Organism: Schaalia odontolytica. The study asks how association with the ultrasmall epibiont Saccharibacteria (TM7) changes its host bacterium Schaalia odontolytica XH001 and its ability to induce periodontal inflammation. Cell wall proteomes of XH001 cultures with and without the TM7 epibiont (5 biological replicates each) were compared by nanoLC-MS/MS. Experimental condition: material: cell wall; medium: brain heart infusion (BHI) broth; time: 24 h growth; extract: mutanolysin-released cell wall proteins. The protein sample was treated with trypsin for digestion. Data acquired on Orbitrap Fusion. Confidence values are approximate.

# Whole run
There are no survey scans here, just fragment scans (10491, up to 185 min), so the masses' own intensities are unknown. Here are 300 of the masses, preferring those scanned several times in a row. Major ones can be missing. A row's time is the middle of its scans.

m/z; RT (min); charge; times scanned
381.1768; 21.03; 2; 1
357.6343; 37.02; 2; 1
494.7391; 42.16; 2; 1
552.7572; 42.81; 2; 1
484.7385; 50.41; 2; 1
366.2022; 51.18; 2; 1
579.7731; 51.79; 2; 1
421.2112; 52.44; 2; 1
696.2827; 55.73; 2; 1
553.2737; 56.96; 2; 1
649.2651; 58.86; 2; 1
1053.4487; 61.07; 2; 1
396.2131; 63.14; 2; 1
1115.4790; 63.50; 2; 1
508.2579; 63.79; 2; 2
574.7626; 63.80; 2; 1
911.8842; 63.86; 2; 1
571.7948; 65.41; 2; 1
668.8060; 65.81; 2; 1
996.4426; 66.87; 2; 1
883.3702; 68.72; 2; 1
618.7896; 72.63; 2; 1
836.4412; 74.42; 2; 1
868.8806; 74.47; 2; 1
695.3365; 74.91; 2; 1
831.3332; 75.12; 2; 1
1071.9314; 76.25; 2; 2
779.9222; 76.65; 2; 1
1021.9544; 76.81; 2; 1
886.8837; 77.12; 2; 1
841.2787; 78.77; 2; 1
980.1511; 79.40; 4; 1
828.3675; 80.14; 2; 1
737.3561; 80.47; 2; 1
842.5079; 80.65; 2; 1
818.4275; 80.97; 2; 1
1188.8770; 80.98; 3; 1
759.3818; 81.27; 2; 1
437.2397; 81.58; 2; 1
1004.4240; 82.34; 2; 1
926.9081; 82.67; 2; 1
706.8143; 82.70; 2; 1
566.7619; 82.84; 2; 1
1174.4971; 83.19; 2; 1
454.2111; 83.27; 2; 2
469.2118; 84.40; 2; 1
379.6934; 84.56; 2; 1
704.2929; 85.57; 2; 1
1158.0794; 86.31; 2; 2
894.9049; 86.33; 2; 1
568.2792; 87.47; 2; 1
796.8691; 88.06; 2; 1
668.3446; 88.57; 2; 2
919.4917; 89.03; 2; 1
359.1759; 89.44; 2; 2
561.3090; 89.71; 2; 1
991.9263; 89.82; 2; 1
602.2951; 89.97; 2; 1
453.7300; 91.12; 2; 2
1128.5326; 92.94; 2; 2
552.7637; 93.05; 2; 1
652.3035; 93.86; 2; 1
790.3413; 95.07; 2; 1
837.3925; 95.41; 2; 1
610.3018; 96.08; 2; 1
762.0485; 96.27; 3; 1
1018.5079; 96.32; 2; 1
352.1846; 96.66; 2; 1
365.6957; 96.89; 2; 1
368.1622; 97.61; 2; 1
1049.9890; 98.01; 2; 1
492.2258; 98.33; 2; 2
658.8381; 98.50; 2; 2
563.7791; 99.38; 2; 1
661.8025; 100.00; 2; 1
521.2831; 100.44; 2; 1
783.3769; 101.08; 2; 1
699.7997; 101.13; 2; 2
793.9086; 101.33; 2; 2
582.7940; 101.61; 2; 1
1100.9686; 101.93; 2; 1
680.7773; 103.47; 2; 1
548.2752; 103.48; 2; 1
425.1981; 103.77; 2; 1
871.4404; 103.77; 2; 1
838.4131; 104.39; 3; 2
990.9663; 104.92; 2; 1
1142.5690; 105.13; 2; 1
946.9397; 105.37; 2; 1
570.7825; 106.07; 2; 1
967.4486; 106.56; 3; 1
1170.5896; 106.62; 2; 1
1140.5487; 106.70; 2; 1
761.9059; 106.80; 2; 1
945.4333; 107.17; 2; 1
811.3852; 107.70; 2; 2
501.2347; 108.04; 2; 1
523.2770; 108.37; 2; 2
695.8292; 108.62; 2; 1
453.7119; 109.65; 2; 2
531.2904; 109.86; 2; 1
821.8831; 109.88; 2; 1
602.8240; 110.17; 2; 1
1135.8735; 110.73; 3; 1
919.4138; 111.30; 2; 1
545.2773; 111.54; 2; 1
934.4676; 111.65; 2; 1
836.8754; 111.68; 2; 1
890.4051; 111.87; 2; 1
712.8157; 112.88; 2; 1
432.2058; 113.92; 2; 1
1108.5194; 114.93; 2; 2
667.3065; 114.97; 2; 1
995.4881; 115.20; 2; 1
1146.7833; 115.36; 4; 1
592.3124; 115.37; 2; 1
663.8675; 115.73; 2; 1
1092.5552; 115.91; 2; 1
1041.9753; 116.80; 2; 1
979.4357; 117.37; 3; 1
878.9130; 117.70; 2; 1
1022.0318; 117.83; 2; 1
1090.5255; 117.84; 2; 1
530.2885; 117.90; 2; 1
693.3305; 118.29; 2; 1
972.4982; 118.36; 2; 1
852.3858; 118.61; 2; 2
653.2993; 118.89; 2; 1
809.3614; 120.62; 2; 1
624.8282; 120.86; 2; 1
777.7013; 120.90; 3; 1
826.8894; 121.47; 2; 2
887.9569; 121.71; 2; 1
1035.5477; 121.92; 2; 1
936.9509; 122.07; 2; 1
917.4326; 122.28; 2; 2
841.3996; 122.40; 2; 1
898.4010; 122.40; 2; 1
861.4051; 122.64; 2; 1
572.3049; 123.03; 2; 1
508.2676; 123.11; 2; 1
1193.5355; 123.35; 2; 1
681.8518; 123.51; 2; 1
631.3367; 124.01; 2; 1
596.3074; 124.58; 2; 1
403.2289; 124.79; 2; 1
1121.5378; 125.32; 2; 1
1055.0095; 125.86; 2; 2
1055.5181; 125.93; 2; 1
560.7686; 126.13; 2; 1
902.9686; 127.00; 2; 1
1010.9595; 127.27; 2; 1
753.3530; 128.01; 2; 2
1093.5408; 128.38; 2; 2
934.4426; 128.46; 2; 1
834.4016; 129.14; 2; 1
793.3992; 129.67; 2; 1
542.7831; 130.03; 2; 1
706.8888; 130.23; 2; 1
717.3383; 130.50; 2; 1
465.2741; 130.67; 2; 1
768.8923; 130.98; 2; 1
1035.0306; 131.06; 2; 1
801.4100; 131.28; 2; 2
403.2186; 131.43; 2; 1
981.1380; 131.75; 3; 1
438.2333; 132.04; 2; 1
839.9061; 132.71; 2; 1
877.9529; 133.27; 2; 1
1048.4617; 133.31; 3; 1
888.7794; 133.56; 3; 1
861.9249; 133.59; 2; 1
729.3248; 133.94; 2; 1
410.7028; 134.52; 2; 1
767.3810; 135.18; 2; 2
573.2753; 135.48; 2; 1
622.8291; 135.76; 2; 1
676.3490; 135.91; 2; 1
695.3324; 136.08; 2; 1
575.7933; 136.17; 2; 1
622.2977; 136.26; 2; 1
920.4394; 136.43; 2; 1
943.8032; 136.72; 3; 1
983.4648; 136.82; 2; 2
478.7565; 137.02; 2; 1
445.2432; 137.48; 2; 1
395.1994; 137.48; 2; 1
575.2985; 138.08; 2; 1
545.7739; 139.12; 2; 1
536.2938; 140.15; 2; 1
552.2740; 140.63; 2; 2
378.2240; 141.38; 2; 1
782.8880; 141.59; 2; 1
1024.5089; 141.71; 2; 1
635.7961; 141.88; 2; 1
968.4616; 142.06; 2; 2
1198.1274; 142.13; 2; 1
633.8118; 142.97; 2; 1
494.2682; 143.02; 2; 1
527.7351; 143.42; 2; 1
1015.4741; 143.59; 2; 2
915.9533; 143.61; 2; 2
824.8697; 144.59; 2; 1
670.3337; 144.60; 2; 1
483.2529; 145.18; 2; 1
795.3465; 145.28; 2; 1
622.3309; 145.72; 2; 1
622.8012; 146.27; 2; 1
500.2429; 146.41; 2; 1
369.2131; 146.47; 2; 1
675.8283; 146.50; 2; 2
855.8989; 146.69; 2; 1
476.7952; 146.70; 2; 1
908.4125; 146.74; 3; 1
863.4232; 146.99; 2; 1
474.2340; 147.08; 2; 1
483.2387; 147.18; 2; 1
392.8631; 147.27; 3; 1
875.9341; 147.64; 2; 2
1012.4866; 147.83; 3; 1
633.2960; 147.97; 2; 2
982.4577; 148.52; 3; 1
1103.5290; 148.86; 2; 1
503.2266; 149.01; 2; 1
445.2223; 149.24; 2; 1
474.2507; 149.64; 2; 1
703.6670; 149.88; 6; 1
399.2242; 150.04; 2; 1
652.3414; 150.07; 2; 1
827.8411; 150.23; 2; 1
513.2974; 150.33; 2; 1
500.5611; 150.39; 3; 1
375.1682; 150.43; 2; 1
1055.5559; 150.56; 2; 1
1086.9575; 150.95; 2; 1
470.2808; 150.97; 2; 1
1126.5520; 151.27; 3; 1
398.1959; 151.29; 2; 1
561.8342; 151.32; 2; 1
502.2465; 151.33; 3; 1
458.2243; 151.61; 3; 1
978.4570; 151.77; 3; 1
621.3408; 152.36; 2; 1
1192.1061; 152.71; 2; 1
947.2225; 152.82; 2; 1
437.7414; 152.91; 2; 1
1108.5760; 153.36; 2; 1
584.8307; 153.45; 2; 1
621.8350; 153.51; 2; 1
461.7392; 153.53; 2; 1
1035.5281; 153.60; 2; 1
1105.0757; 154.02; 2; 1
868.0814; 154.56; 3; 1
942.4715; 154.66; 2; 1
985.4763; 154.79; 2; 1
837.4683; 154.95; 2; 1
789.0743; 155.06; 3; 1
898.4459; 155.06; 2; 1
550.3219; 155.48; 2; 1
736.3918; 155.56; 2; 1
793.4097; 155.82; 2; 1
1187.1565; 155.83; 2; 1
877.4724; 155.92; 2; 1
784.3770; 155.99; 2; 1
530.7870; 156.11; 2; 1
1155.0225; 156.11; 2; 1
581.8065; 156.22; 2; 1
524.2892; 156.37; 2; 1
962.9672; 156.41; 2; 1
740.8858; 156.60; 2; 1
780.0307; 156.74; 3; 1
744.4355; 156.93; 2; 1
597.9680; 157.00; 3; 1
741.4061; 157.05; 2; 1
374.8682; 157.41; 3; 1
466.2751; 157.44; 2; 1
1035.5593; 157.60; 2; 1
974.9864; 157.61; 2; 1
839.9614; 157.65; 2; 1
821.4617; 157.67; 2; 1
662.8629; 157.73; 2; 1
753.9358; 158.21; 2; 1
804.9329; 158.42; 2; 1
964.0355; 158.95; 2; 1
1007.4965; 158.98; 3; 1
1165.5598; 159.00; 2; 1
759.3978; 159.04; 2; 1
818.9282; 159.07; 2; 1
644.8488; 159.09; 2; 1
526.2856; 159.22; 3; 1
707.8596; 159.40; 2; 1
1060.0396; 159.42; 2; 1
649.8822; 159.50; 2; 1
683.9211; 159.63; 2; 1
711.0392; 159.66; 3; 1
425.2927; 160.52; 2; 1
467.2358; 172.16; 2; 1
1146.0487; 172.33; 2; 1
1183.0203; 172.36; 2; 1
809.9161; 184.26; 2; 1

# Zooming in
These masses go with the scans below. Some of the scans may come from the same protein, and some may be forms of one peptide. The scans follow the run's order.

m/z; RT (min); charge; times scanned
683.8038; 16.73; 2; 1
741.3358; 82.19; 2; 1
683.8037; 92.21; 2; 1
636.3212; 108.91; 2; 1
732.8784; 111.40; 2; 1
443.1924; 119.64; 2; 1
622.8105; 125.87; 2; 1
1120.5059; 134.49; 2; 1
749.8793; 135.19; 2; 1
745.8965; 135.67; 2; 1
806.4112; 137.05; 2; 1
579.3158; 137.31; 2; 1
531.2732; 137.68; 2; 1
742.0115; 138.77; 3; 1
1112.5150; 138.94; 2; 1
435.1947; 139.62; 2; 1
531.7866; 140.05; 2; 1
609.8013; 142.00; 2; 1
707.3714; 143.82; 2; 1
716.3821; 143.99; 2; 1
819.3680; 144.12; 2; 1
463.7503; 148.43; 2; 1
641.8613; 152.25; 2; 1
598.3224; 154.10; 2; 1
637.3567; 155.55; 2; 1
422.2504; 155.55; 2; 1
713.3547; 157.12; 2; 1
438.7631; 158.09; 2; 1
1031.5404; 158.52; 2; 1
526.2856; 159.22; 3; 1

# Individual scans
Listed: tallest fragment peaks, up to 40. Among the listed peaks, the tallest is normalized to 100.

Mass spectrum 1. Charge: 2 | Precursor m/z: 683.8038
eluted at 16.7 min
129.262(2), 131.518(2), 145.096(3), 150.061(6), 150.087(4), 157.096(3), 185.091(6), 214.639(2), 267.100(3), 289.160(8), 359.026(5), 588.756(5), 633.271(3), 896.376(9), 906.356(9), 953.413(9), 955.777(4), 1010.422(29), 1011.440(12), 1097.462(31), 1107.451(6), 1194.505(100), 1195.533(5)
Leading candidate: TAPSGGGGYQSDNR
Estimated confidence: 99%
Source protein: Single-stranded DNA-binding protein (ssb, A0A0V8RZ11)
Peak labels: 145.096 = a2; 157.096 = int. PS-CO; 185.091 = int. PS; 289.160 = y2; 588.756 = y12-H2O++; 633.271 = y13++; 896.376 = y8; 953.413 = y9; 1010.422 = y10; 1097.462 = y11; 1194.505 = y12

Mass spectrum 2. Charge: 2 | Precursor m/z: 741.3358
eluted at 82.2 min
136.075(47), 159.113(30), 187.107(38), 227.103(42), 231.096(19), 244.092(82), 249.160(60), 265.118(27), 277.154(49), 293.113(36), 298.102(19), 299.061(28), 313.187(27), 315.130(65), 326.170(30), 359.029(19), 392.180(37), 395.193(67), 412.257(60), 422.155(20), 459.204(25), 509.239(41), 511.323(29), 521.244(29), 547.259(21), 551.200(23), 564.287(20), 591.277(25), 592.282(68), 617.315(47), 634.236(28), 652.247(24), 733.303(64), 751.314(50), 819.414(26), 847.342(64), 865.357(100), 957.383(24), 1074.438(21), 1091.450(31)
Leading candidate: YEEETVNPEVSVS
Estimated confidence: 99%
Source protein: Methylmalonyl-CoA carboxyltransferase (APY09_06885, A0A0V8RT63)
Peak labels: 136.075 = immonium Y; 187.107 = y2-H2O; 265.118 = a2; 293.113 = b2; 326.170 = int. PEV; 422.155 = b3; 551.200 = b4; 617.315 = y6; 634.236 = b5-H2O; 652.247 = b5; 733.303 = b6-H2O; 751.314 = b6; 847.342 = b7-H2O; 865.357 = b7; 1091.450 = b9

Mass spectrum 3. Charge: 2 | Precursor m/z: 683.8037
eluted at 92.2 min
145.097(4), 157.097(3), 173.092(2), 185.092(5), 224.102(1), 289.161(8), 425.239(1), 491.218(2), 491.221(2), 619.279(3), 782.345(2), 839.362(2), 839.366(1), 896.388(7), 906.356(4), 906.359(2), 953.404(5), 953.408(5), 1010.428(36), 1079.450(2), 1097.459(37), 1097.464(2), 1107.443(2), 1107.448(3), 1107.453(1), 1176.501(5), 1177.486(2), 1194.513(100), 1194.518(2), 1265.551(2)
Same precursor as scan 1, but 75 min later. Shared peaks include that scan's y2, y8, y9, y10, y11 and y12.
Leading candidate: TAPSGGGGYQSDNR
Estimated confidence: 99%
Source protein: Single-stranded DNA-binding protein (ssb, A0A0V8RZ11)
Peak labels: 145.097 = a2; 157.097 = int. PS-CO; 173.092 = b2; 185.092 = int. PS; 289.161 = y2; 491.221 = y4; 619.279 = y5; 782.345 = y6; 839.366 = y7; 896.388 = y8; 953.408 = y9; 1010.428 = y10; 1079.450 = y11-H2O; 1097.459 = y11; 1176.501 = y12-H2O; 1177.486 = y12-NH3; 1194.513 = y12; 1265.551 = y13

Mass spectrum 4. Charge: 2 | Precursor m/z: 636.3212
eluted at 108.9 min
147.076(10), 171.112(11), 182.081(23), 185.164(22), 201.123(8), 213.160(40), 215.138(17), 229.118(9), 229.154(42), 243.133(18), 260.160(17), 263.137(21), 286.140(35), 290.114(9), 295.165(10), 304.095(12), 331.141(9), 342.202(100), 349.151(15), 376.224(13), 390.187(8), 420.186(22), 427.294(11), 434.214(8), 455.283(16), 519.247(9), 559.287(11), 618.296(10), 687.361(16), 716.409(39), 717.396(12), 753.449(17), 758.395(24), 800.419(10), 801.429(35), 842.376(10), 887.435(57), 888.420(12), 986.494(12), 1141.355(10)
Leading candidate: VDAVEAQANAQR
Estimated confidence: 90%
Source protein: PPE family domain-containing protein (APY09_04205, A0A0V8RZP7)
Peak labels: 286.140 = b3; 559.287 = y5; 687.361 = y6; 758.395 = y7; 887.435 = y8; 986.494 = y9

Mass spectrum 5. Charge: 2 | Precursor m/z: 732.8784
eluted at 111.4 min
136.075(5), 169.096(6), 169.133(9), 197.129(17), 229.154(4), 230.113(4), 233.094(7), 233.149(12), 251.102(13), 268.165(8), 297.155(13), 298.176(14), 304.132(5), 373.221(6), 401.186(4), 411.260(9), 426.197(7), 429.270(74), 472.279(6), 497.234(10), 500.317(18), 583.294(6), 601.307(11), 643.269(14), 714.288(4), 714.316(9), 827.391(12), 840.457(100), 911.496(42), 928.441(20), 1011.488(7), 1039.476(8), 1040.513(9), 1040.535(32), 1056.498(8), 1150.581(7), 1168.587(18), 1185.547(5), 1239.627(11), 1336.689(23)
Leading candidate: GAPAQEAPAAEVPTR
Estimated confidence: 99%
Source protein: Metal-sulfur cluster biosynthetic enzyme (APY09_07445, A0A0V8RQS7)
Peak labels: 169.096 = int. AP; 169.133 = int. VP-CO; 197.129 = int. VP; 297.155 = b4; 298.176 = int. VPT; 373.221 = y3; 426.197 = int. PAQE; 472.279 = y4; 497.234 = int. PAQEA; 840.457 = y8; 911.496 = y9; 1040.535 = y10; 1150.581 = y11-H2O; 1168.587 = y11; 1239.627 = y12; 1336.689 = y13

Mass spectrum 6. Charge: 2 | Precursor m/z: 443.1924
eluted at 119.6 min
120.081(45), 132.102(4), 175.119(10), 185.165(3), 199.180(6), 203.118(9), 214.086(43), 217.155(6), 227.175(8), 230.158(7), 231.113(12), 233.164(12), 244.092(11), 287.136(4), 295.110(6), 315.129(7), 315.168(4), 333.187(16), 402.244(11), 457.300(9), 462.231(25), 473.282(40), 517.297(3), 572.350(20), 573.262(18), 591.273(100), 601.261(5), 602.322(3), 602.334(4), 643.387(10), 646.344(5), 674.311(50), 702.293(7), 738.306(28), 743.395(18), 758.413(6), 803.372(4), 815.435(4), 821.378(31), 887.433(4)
Leading candidate: FM[Oxidation]EEGTR
Estimated confidence: 99%
Source protein: Elongation factor P (efp, A0A0V8RR09)
Peak labels: 120.081 = immonium F; 175.119 = y1; 231.113 = b2-CH4SO; 287.136 = y5-H2O++; 295.110 = b2; 333.187 = y3; 462.231 = y4; 573.262 = y5-H2O; 591.273 = y5; 674.311 = y6-CH4SO; 738.306 = y6

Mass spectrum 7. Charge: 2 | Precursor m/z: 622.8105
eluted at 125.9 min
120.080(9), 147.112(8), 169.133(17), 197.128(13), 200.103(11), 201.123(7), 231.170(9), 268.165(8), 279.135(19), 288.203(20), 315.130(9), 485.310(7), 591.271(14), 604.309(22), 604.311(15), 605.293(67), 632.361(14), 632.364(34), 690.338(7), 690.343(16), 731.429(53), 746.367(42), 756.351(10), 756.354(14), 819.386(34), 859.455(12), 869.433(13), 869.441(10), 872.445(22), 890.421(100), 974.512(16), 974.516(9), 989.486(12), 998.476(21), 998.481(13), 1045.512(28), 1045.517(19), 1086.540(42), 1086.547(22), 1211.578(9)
Leading candidate: AQDAIAQAAEEK
Estimated confidence: 75%
Source protein: Methylmalonyl-CoA carboxyltransferase (APY09_06885, A0A0V8RT63), if the peptide is right
Peak labels: 147.112 = y1; 200.103 = b2; 315.130 = b3; 746.367 = y7; 859.455 = y8; 1045.517 = y10

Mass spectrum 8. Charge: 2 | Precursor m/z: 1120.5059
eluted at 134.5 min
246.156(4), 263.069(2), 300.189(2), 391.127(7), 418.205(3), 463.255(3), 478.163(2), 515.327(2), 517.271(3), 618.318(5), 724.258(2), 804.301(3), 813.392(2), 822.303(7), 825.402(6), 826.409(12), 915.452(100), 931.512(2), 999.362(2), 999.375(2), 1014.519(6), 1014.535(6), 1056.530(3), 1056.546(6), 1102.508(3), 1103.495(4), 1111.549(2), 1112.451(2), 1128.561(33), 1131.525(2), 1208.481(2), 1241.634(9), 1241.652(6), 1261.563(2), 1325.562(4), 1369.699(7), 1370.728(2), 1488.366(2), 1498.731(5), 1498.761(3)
Leading candidate: M[Oxidation]DQSTYEQINVPAETVGDAR
Estimated confidence: 99%
Source protein: Elongation factor P (efp, A0A0V8RR09)
Peak labels: 246.156 = y2; 263.069 = b2; 391.127 = b3; 418.205 = y4; 478.163 = b4; 517.271 = y5; 618.318 = y6; 724.258 = b6-H2O; 915.452 = y9; 999.375 = b8; 1014.519 = y10; 1112.451 = b9; 1128.561 = y11; 1208.481 = b10-H2O; 1241.652 = y12; 1261.563 = b11-CH4SO; 1325.562 = b11; 1369.699 = y13; 1498.761 = y14

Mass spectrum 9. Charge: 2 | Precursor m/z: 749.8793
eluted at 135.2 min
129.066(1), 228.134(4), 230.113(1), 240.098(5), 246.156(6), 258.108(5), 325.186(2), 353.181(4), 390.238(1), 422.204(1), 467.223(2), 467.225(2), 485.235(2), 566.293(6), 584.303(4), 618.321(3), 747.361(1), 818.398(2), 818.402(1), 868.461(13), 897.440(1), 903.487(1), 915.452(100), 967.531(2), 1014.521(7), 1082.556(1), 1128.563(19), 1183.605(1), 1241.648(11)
Compared with scan 8, the neutral mass is about 741.25 Da lighter. The peaks in common include that scan's y2, y6, y9, y10, y11 and y12. Moved by the same mass: that scan's b11 to 584.303 (b5 here).
Leading candidate: EQINVPAETVGDAR
Estimated confidence: 99%
Source protein: Elongation factor P (efp, A0A0V8RR09)
Peak labels: 228.134 = int. IN; 230.113 = a2; 240.098 = b2-H2O; 246.156 = y2; 258.108 = b2; 353.181 = b3-H2O; 467.225 = b4-H2O; 485.235 = b4; 566.293 = b5-H2O; 584.303 = b5; 618.321 = y6; 747.361 = y7; 818.402 = y8; 897.440 = y9-H2O; 915.452 = y9; 1014.521 = y10; 1128.563 = y11; 1241.648 = y12

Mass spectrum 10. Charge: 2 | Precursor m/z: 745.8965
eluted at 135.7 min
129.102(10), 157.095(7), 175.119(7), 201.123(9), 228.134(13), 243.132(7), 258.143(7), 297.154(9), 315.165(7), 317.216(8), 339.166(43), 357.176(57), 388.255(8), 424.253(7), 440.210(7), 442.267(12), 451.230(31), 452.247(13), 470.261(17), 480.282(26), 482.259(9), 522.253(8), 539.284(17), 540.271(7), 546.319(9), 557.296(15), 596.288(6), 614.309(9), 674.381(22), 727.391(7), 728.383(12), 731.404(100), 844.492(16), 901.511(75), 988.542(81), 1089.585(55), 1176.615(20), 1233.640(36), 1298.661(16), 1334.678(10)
Leading candidate: GVTGSTSGLGGASAAGLK
Estimated confidence: 99%
Source protein: PPE family domain-containing protein (APY09_04205, A0A0V8RZP7)
Peak labels: 129.102 = a2; 157.095 = b2; 201.123 = int. VT; 228.134 = int. GLG; 258.143 = b3; 297.154 = b4-H2O; 315.165 = b4; 317.216 = y3; 388.255 = y4; 442.267 = y5-NH3; 546.319 = y6; 674.381 = y8; 731.404 = y9; 844.492 = y10; 901.511 = y11; 988.542 = y12; 1089.585 = y13; 1176.615 = y14; 1233.640 = y15; 1334.678 = y16

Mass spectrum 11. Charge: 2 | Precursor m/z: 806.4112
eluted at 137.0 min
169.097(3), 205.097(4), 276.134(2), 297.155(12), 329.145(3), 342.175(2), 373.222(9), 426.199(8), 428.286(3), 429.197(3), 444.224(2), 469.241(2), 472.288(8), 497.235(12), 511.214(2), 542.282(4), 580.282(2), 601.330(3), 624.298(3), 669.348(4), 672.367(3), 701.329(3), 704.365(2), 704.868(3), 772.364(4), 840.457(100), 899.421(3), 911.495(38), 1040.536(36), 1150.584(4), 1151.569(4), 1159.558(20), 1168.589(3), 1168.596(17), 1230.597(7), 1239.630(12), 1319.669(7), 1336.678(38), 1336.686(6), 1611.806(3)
Relative to scan 5, this peptide measures about 147.07 Da heavier. The peaks in common include scan 5's y3, y4, y8, y9, y10, y11, y12 and y13. Shifted by that mass: that scan's b4 to 444.224 (b5 here).
Leading candidate: FGAPAQEAPAAEVPTR
Estimated confidence: 99%
Source protein: Metal-sulfur cluster biosynthetic enzyme (APY09_07445, A0A0V8RQS7)
Peak labels: 169.097 = int. AP; 205.097 = b2; 276.134 = b3; 297.155 = int. PAQ; 329.145 = int. AQE; 373.222 = y3; 426.199 = int. PAQE; 444.224 = b5; 472.288 = y4; 497.235 = int. PAQEA; 601.330 = y5; 672.367 = y6; 701.329 = b7; 704.365 = y14++; 704.868 = y14++ isotope; 772.364 = b8; 840.457 = y8; 911.495 = y9; 1040.536 = y10; 1150.584 = y11-H2O; 1151.569 = y11-NH3; 1168.596 = y11; 1239.630 = y12; 1319.669 = y13-NH3; 1336.686 = y13; 1611.806 = precursor

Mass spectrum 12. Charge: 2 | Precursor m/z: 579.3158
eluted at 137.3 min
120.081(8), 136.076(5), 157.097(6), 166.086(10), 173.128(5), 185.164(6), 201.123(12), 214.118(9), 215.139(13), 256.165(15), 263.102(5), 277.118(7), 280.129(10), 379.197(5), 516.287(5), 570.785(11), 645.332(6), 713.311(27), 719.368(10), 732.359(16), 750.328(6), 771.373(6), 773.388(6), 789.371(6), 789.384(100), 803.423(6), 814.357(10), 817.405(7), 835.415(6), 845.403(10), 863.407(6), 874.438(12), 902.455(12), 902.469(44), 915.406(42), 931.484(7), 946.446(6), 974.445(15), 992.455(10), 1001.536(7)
Leading candidate: GVVIGSENQVR
Estimated confidence: 99%
Source protein: Metal-sulfur cluster biosynthetic enzyme (APY09_07445, A0A0V8RQS7)
Peak labels: 157.097 = b2; 256.165 = b3; 516.287 = y4; 645.332 = y5; 732.359 = y6; 771.373 = y7-H2O; 789.384 = y7; 902.469 = y8; 1001.536 = y9

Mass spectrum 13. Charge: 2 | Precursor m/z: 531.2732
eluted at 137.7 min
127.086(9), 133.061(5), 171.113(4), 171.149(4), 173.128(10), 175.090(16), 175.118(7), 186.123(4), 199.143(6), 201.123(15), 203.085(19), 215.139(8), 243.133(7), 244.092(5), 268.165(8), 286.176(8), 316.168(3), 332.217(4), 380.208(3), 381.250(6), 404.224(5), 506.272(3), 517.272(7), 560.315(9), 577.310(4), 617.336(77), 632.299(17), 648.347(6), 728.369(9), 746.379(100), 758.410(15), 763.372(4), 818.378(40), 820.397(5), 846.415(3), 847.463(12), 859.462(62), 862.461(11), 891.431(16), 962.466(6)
Leading candidate: AMIEGGVTQR
Estimated confidence: 99%
Source protein: Glucosamine-6-phosphate deaminase (nagB, A0A0V8RQS3)
Peak labels: 173.128 = int. VT-CO; 175.090 = a2; 175.118 = y1; 201.123 = int. VT; 203.085 = b2; 215.139 = int. IE-CO; 243.133 = int. IE; 244.092 = int. EGG; 316.168 = b3; 404.224 = y3; 560.315 = y5; 617.336 = y6; 728.369 = y7-H2O; 746.379 = y7; 859.462 = y8

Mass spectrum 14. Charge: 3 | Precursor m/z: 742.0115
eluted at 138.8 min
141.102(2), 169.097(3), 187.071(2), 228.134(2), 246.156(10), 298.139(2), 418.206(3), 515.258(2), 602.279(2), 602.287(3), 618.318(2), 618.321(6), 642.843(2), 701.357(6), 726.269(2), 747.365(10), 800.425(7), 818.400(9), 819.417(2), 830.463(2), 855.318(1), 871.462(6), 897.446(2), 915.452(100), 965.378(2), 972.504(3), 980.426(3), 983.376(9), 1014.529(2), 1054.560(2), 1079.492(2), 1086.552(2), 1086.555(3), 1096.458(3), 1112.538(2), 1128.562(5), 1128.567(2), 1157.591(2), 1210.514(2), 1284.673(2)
Against scan 8, the neutral mass is about 15.98 Da lighter. Recurring here: scan 8's y2, y4, y6, y9, y10 and y11. Moved by the same mass: that scan's b8 to 983.376, b9 to 1096.458.
Leading candidate: MDQSTYEQINVPAETVGDAR
Estimated confidence: 99%
Source protein: Elongation factor P (efp, A0A0V8RR09)
Peak labels: 141.102 = int. PA-CO; 169.097 = int. PA; 187.071 = int. DA; 228.134 = int. IN; 246.156 = y2; 298.139 = int. PAE; 418.206 = y4; 618.321 = y6; 726.269 = b6; 747.365 = y7; 818.400 = y8; 855.318 = b7; 897.446 = y9-H2O; 915.452 = y9; 983.376 = b8; 1014.529 = y10; 1096.458 = b9; 1128.562 = y11; 1210.514 = b10

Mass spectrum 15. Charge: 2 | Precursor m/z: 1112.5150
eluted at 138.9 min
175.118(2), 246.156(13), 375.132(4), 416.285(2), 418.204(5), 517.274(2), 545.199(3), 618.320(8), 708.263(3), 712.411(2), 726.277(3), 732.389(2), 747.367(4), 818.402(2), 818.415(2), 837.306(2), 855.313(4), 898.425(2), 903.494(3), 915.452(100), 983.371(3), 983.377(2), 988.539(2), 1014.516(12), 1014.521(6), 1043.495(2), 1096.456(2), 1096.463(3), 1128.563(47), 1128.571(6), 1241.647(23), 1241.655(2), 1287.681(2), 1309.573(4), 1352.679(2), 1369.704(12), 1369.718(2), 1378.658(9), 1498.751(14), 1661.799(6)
The same neutral mass as scan 14, in a different charge state and at about the same time. Recurring here: scan 14's y2, y4, y6, y7, y8, y9, y10 and y11.
Leading candidate: MDQSTYEQINVPAETVGDAR
Estimated confidence: 99%
Source protein: Elongation factor P (efp, A0A0V8RR09)
Peak labels: 175.118 = y1; 246.156 = y2; 375.132 = b3; 418.204 = y4; 517.274 = y5; 545.199 = b5-H2O; 618.320 = y6; 708.263 = b6-H2O; 726.277 = b6; 747.367 = y7; 818.402 = y8; 837.306 = b7-H2O; 855.313 = b7; 898.425 = y9-NH3; 915.452 = y9; 983.377 = b8; 1014.521 = y10; 1096.463 = b9; 1128.563 = y11; 1241.647 = y12; 1309.573 = b11; 1352.679 = y13-NH3; 1369.704 = y13; 1498.751 = y14; 1661.799 = y15

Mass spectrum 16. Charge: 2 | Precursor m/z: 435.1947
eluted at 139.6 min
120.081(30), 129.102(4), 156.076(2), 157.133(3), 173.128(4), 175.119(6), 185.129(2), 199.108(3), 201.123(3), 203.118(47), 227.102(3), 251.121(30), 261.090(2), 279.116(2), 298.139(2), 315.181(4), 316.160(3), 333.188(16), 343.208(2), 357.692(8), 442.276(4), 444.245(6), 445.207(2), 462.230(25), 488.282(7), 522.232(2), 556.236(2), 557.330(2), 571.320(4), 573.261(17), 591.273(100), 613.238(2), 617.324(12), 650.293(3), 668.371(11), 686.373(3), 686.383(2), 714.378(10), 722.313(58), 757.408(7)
Compared with scan 6, this peptide measures about 16.00 Da lighter. Recurring here: that scan's y1, y3, y4 and y5. Shifted by that mass: that scan's b2 to 279.116, y6 to 722.313.
Leading candidate: FMEEGTR
Estimated confidence: 99%
Source protein: Elongation factor P (efp, A0A0V8RR09)
Peak labels: 120.081 = immonium F; 175.119 = y1; 251.121 = a2; 261.090 = int. ME; 279.116 = b2; 315.181 = y3-H2O; 316.160 = y3-NH3; 333.188 = y3; 445.207 = y4-NH3; 462.230 = y4; 573.261 = y5-H2O; 591.273 = y5; 722.313 = y6

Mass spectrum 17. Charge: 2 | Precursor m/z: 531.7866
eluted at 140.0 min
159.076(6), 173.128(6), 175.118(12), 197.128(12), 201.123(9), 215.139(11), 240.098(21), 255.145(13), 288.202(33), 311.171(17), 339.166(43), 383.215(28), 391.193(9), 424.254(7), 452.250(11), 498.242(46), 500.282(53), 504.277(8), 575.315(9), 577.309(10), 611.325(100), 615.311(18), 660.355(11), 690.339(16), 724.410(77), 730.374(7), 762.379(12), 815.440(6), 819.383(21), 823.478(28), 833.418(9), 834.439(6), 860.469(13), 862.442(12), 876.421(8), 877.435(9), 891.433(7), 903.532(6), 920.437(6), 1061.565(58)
Leading candidate: no peptide assigned

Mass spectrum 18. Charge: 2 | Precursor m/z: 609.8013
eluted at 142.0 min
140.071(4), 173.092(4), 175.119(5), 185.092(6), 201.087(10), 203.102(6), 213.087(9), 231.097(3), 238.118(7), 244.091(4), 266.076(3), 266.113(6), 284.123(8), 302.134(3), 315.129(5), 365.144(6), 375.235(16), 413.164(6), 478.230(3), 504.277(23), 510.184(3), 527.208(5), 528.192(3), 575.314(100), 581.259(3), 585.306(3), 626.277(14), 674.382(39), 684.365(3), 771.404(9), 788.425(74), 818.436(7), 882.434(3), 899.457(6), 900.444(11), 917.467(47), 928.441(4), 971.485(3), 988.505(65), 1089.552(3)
Leading candidate: ETAENVAESLR
Estimated confidence: 99%
Source protein: Single-stranded DNA-binding protein (ssb, A0A0V8RZ11)
Peak labels: 173.092 = int. TA; 175.119 = y1; 201.087 = int. AE; 203.102 = a2; 213.087 = b2-H2O; 231.097 = b2; 244.091 = int. EN; 284.123 = b3-H2O; 302.134 = b3; 315.129 = int. AEN; 375.235 = y3; 413.164 = b4-H2O; 504.277 = y4; 527.208 = b5-H2O; 528.192 = b5-NH3; 575.314 = y5; 626.277 = b6-H2O; 674.382 = y6; 771.404 = y7-NH3; 788.425 = y7; 899.457 = y8-H2O; 900.444 = y8-NH3; 917.467 = y8; 971.485 = y9-NH3; 988.505 = y9; 1089.552 = y10

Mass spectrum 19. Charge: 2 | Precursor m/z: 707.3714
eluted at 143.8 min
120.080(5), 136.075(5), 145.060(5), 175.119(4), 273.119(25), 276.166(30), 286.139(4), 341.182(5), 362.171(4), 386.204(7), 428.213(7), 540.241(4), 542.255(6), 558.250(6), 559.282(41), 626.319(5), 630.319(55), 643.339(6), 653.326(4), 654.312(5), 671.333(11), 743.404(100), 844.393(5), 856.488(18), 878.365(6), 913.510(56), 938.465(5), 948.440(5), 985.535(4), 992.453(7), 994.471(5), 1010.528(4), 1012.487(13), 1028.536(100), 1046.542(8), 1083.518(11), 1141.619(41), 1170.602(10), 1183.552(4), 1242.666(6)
Leading candidate: SGQLDGIIAPADTR
Estimated confidence: 99%
Source protein: Methylmalonyl-CoA carboxyltransferase (APY09_06885, A0A0V8RT63)
Peak labels: 145.060 = b2; 175.119 = y1; 273.119 = b3; 276.166 = y2; 286.139 = int. LDG; 386.204 = b4; 540.241 = b6-H2O; 542.255 = y5-NH3; 558.250 = b6; 559.282 = y5; 630.319 = y6; 643.339 = a7; 653.326 = b7-H2O; 654.312 = b7-NH3; 671.333 = b7; 743.404 = y7; 856.488 = y8; 913.510 = y9; 1010.528 = y10-H2O; 1028.536 = y10; 1141.619 = y11

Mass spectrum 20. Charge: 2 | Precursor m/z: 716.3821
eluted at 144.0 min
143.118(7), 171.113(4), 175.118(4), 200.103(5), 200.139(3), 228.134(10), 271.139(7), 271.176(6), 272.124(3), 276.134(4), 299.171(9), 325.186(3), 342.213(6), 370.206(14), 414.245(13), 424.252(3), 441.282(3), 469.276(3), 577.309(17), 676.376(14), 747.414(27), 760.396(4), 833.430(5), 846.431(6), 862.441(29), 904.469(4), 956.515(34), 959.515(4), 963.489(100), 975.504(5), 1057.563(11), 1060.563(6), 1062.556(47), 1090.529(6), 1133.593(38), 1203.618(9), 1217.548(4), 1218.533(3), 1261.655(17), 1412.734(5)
Leading candidate: AVGAAVTDAVYPAAR
Estimated confidence: 99%
Source protein: PIG-L domain-containing protein (CYJ22_02905, A0A2I1I1R2)
Peak labels: 143.118 = a2; 171.113 = b2; 175.118 = y1; 200.103 = int. GAA; 200.139 = a3; 228.134 = b3; 271.176 = a4; 299.171 = b4; 342.213 = a5; 370.206 = b5; 414.245 = y4; 441.282 = a6; 469.276 = b6; 577.309 = y5; 676.376 = y6; 747.414 = y7; 862.441 = y8; 963.489 = y9; 1062.556 = y10; 1133.593 = y11; 1261.655 = y13

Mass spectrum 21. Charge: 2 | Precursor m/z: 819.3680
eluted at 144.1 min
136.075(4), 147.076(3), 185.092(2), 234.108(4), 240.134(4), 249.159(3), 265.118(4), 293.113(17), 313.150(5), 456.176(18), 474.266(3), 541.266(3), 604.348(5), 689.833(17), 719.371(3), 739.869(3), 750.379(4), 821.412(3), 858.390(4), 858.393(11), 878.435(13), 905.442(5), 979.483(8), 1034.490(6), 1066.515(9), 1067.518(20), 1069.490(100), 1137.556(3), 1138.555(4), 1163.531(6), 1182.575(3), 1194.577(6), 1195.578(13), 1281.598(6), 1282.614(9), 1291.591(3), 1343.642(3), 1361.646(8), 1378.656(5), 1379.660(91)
Leading candidate: YEYIPNPEDEAAAR
Estimated confidence: 45%
Source protein: Methylmalonyl-CoA carboxyltransferase (APY09_06885, A0A0V8RT63), if the peptide is right
Peak labels: 136.075 = immonium Y; 265.118 = a2; 293.113 = b2; 456.176 = b3; 858.393 = y8; 1069.490 = y10; 1182.575 = y11

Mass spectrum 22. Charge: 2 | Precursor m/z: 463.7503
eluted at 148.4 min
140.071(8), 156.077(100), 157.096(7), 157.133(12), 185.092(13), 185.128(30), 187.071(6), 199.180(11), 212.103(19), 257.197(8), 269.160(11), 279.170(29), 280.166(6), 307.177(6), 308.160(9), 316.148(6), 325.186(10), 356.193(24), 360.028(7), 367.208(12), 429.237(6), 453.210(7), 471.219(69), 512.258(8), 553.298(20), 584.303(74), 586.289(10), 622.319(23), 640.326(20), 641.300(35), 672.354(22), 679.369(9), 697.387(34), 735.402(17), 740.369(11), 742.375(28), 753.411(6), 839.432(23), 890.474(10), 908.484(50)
Leading candidate: QTIIDSLH
Estimated confidence: 99%
Source protein: Methylmalonyl-CoA carboxyltransferase (APY09_06885, A0A0V8RT63)
Peak labels: 156.077 = y1; 212.103 = b2-H2O; 269.160 = y2; 316.148 = int. IDS; 325.186 = b3-H2O; 356.193 = y3; 429.237 = int. IIDS; 453.210 = y4-H2O; 471.219 = y4; 553.298 = b5-H2O; 584.303 = y5; 640.326 = b6-H2O; 697.387 = y6; 753.411 = b7-H2O

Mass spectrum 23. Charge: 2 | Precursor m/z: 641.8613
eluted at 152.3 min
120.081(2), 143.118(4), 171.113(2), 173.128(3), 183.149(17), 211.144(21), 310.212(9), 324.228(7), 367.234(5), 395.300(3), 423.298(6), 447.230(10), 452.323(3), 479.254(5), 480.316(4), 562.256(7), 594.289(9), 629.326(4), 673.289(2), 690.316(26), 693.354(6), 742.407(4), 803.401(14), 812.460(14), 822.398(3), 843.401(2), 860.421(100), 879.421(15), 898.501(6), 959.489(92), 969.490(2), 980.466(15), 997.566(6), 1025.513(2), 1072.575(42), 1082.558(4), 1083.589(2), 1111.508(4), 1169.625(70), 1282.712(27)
Leading candidate: IPIVGIQDSGGAR
Estimated confidence: 99%
Source protein: Methylmalonyl-CoA carboxyltransferase (APY09_06885, A0A0V8RT63)
Peak labels: 143.118 = int. GI-CO; 171.113 = int. GI; 183.149 = a2; 211.144 = b2; 310.212 = int. PIV; 324.228 = b3; 367.234 = int. PIVG; 395.300 = a4; 423.298 = b4; 447.230 = y5; 452.323 = a5; 480.316 = b5; 562.256 = y6; 673.289 = y7-NH3; 690.316 = y7; 803.401 = y8; 843.401 = y9-NH3; 860.421 = y9; 959.489 = y10; 1072.575 = y11; 1169.625 = y12; 1282.712 = precursor

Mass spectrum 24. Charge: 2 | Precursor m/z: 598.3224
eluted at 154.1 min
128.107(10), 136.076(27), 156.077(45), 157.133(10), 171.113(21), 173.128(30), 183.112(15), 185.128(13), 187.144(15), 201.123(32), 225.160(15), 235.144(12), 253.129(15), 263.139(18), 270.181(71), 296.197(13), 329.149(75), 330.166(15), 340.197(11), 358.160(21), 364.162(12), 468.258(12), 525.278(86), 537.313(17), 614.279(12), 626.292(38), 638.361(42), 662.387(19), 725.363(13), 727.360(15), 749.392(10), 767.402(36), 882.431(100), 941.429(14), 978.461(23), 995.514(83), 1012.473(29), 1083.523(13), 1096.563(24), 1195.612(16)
Leading candidate: VTLDELGGAAIH
Estimated confidence: 99%
Source protein: Methylmalonyl-CoA carboxyltransferase (APY09_06885, A0A0V8RT63)
Peak labels: 156.077 = y1; 157.133 = int. AI-CO; 171.113 = int. LG; 173.128 = a2; 183.112 = b2-H2O; 185.128 = int. AI; 201.123 = b2; 263.139 = y6++; 296.197 = b3-H2O; 330.166 = int. TLD; 340.197 = y3; 358.160 = int. LDE; 468.258 = y5; 525.278 = y6; 638.361 = y7; 749.392 = y8-H2O; 767.402 = y8; 882.431 = y9; 995.514 = y10; 1096.563 = y11

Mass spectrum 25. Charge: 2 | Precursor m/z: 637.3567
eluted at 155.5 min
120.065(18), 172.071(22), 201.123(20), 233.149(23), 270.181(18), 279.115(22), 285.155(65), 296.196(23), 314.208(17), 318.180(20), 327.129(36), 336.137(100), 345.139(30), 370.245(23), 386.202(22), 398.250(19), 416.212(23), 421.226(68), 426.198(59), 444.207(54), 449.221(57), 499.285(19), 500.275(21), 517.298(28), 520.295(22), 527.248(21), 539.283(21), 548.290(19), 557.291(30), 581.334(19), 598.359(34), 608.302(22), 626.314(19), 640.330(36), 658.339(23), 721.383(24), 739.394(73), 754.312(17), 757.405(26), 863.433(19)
Leading candidate: AGDTVITVIGNLT
Estimated confidence: 99%
Source protein: Single-stranded DNA-binding protein (ssb, A0A0V8RZ11)
Peak labels: 120.065 = y1; 172.071 = int. GN; 201.123 = int. TV; 233.149 = y2; 270.181 = int. VIG; 285.155 = int. IGN; 296.196 = int. TVI-H2O; 314.208 = int. TVI; 327.129 = b4-H2O; 345.139 = b4; 386.202 = y4-H2O; 416.212 = a5; 426.198 = b5-H2O; 444.207 = b5; 499.285 = y5-H2O; 500.275 = y5-NH3; 517.298 = y5; 539.283 = b6-H2O; 557.291 = b6; 598.359 = y6-H2O; 640.330 = b7-H2O; 658.339 = b7; 739.394 = b8-H2O; 757.405 = b8

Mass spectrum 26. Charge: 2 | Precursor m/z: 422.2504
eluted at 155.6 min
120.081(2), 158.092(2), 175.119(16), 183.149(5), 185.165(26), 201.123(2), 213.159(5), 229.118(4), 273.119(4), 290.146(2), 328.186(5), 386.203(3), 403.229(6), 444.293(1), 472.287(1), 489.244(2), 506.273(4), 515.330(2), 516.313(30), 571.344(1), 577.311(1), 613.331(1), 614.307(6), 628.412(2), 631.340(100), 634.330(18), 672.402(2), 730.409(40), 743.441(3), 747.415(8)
Leading candidate: IVDLIDR
Estimated confidence: 99%
Source protein: Methylmalonyl-CoA carboxyltransferase (APY09_06885, A0A0V8RT63)
Peak labels: 158.092 = y1-NH3; 175.119 = y1; 185.165 = a2; 201.123 = int. DL-CO; 213.159 = b2; 229.118 = int. DL; 273.119 = y2-NH3; 290.146 = y2; 328.186 = b3; 386.203 = y3-NH3; 403.229 = y3; 516.313 = y4; 613.331 = y5-H2O; 631.340 = y5; 730.409 = y6

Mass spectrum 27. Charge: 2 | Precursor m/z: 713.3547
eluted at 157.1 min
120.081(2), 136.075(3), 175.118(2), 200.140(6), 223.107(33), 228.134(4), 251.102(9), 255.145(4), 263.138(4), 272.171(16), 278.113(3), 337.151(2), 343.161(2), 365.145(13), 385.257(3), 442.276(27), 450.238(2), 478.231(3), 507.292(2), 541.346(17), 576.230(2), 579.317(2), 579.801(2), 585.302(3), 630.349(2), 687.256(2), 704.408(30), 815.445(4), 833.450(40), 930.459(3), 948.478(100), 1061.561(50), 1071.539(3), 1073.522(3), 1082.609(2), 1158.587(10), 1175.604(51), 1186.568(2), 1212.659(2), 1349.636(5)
Leading candidate: SYNLDEYVGLPR
Estimated confidence: 99%
Source protein: Glucosamine-6-phosphate deaminase (nagB, A0A0V8RQS3)
Peak labels: 136.075 = immonium Y; 175.118 = y1; 200.140 = int. NL-CO; 223.107 = a2; 228.134 = int. NL; 251.102 = b2; 255.145 = y2-NH3; 263.138 = int. YV; 272.171 = y2; 278.113 = int. YN; 337.151 = a3; 343.161 = int. NLD; 365.145 = b3; 385.257 = y3; 442.276 = y4; 478.231 = b4; 541.346 = y5; 576.230 = b5-NH3; 704.408 = y6; 815.445 = y7-H2O; 833.450 = y7; 930.459 = y8-H2O; 948.478 = y8; 1061.561 = y9; 1158.587 = y10-NH3; 1175.604 = y10

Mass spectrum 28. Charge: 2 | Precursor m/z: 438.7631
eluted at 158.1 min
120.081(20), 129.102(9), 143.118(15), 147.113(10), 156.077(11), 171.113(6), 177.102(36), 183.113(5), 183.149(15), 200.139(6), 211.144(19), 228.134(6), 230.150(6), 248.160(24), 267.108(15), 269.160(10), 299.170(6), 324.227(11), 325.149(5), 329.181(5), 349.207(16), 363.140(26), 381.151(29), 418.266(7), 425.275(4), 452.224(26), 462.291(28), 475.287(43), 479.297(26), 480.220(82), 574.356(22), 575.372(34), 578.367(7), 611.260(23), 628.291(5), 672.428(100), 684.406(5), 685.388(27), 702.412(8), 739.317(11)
Leading candidate: GFPLITTK
Estimated confidence: 99%
Source protein: Thymidylate synthase (thyA, A0A6N2SWP1)
Peak labels: 120.081 = immonium F; 129.102 = y1-H2O; 147.113 = y1; 177.102 = a2; 230.150 = y2-H2O; 248.160 = y2; 324.227 = int. PLI; 349.207 = y3; 425.275 = int. PLIT; 462.291 = y4; 575.372 = y5; 672.428 = y6

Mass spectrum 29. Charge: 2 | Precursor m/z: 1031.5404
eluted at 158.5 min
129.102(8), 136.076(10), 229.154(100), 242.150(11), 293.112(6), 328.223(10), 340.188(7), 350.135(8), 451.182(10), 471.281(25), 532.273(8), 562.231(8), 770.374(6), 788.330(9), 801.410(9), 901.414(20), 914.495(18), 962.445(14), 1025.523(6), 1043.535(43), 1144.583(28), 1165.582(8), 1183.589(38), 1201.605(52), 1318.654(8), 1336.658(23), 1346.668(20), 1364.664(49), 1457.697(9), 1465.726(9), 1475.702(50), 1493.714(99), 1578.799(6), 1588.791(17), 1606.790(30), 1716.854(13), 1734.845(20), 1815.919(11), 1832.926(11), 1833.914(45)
Leading candidate: SSAGTKPATLETGYEIQVPL
Estimated confidence: 99%
Source protein: Elongation factor P (efp, A0A0V8RR09)
Peak labels: 136.076 = immonium Y; 229.154 = y2; 242.150 = int. IQ; 293.112 = int. YE; 328.223 = y3; 350.135 = int. GYE; 451.182 = int. ETGY; 532.273 = b6; 801.410 = b9; 914.495 = b10; 1025.523 = b11-H2O; 1043.535 = b11; 1144.583 = b12; 1183.589 = b13-H2O; 1201.605 = b13; 1346.668 = b14-H2O; 1364.664 = b14; 1475.702 = b15-H2O; 1493.714 = b15; 1578.799 = a16; 1588.791 = b16-H2O; 1606.790 = b16; 1716.854 = b17-H2O; 1734.845 = b17; 1815.919 = b18-H2O; 1833.914 = b18

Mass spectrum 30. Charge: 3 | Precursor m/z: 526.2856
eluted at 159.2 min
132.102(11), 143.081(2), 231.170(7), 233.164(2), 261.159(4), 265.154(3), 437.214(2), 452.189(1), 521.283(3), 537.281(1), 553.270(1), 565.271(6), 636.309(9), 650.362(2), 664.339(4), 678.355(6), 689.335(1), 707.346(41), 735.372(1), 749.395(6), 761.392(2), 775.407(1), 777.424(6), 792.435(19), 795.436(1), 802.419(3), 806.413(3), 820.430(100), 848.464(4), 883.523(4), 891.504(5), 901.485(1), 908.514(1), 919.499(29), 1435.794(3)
Leading candidate: LAAALAM[Oxidation]LAVAGMSLSA
Estimated confidence: 80%
Source protein: Efflux transporter, RND family, MFP subunit (NCTC9935_00355, A0A2X0VBD2), if the peptide is right
Peak labels: 565.271 = y6; 636.309 = y7; 735.372 = y8; 806.413 = y9; 901.485 = y10-H2O; 919.499 = y10

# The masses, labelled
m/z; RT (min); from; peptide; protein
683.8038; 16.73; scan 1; TAPSGGGGYQSDNR; ssb
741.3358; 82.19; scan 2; YEEETVNPEVSVS; Methylmalonyl-CoA carboxyltransferase (A0A0V8RT63)
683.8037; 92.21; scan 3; TAPSGGGGYQSDNR; ssb
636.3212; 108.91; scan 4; VDAVEAQANAQR; PPE family domain-containing protein (A0A0V8RZP7)
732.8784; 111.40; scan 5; GAPAQEAPAAEVPTR; Metal-sulfur cluster biosynthetic enzyme (A0A0V8RQS7)
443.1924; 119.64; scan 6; FM[Oxidation]EEGTR; efp
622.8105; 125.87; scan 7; AQDAIAQAAEEK (uncertain); Methylmalonyl-CoA carboxyltransferase (A0A0V8RT63), if the peptide is right
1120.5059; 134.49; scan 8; M[Oxidation]DQSTYEQINVPAETVGDAR; efp
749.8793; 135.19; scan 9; EQINVPAETVGDAR; efp
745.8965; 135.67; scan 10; GVTGSTSGLGGASAAGLK; PPE family domain-containing protein (A0A0V8RZP7)
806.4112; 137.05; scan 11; FGAPAQEAPAAEVPTR; Metal-sulfur cluster biosynthetic enzyme (A0A0V8RQS7)
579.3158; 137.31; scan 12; GVVIGSENQVR; Metal-sulfur cluster biosynthetic enzyme (A0A0V8RQS7)
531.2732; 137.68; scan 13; AMIEGGVTQR; nagB
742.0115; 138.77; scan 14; MDQSTYEQINVPAETVGDAR; efp
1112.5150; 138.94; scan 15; MDQSTYEQINVPAETVGDAR; efp
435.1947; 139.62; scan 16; FMEEGTR; efp
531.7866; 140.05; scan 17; unassigned; -
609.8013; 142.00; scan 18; ETAENVAESLR; ssb
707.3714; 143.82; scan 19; SGQLDGIIAPADTR; Methylmalonyl-CoA carboxyltransferase (A0A0V8RT63)
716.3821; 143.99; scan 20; AVGAAVTDAVYPAAR; PIG-L domain-containing protein (A0A2I1I1R2)
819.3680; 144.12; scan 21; YEYIPNPEDEAAAR (only a guess); Methylmalonyl-CoA carboxyltransferase (A0A0V8RT63), if the peptide is right
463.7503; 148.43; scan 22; QTIIDSLH; Methylmalonyl-CoA carboxyltransferase (A0A0V8RT63)
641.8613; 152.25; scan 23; IPIVGIQDSGGAR; Methylmalonyl-CoA carboxyltransferase (A0A0V8RT63)
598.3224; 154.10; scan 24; VTLDELGGAAIH; Methylmalonyl-CoA carboxyltransferase (A0A0V8RT63)
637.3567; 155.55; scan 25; AGDTVITVIGNLT; ssb
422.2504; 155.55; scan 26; IVDLIDR; Methylmalonyl-CoA carboxyltransferase (A0A0V8RT63)
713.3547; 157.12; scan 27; SYNLDEYVGLPR; nagB
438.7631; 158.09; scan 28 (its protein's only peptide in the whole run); GFPLITTK; thyA (rests on one peptide)
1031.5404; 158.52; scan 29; SSAGTKPATLETGYEIQVPL; efp
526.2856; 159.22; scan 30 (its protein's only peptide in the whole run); LAAALAM[Oxidation]LAVAGMSLSA (uncertain); Efflux transporter, RND family, MFP subunit (A0A2X0VBD2), if the peptide is right (rests on one peptide)

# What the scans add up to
- Scans 1, 3, 18 and 25: 3 peptides of Single-stranded DNA-binding protein (ssb, A0A0V8RZ11). These scans cover residues 2-14, 62-72 and 120-133 of its 188 residues.
- Scans 2, 19, 22, 23, 24 and 26: 6 peptides of Methylmalonyl-CoA carboxyltransferase (APY09_06885, A0A0V8RT63). These scans cover residues 106-112, 118-130, 204-215 and 464-498 of its 518 residues. Scans 7 and 21 may belong here too.
- Scans 4 and 10: 2 peptides of PPE family domain-containing protein (APY09_04205, A0A0V8RZP7). These scans cover residues 146-157 and 416-433 of its 565 residues.
- Scans 5, 11 and 12: 3 peptides of Metal-sulfur cluster biosynthetic enzyme (APY09_07445, A0A0V8RQS7). These scans cover residues 15-30 and 72-82 of its 143 residues.
- Scans 6, 8, 9, 14, 15, 16 and 29: 4 peptides of Elongation factor P (efp, A0A0V8RR09). These scans cover residues 83-102 and 145-171 of its 187 residues.
- Scans 13 and 27: 2 peptides of Glucosamine-6-phosphate deaminase (nagB, A0A0V8RQS3). These scans cover residues 63-74 and 209-218 of its 257 residues.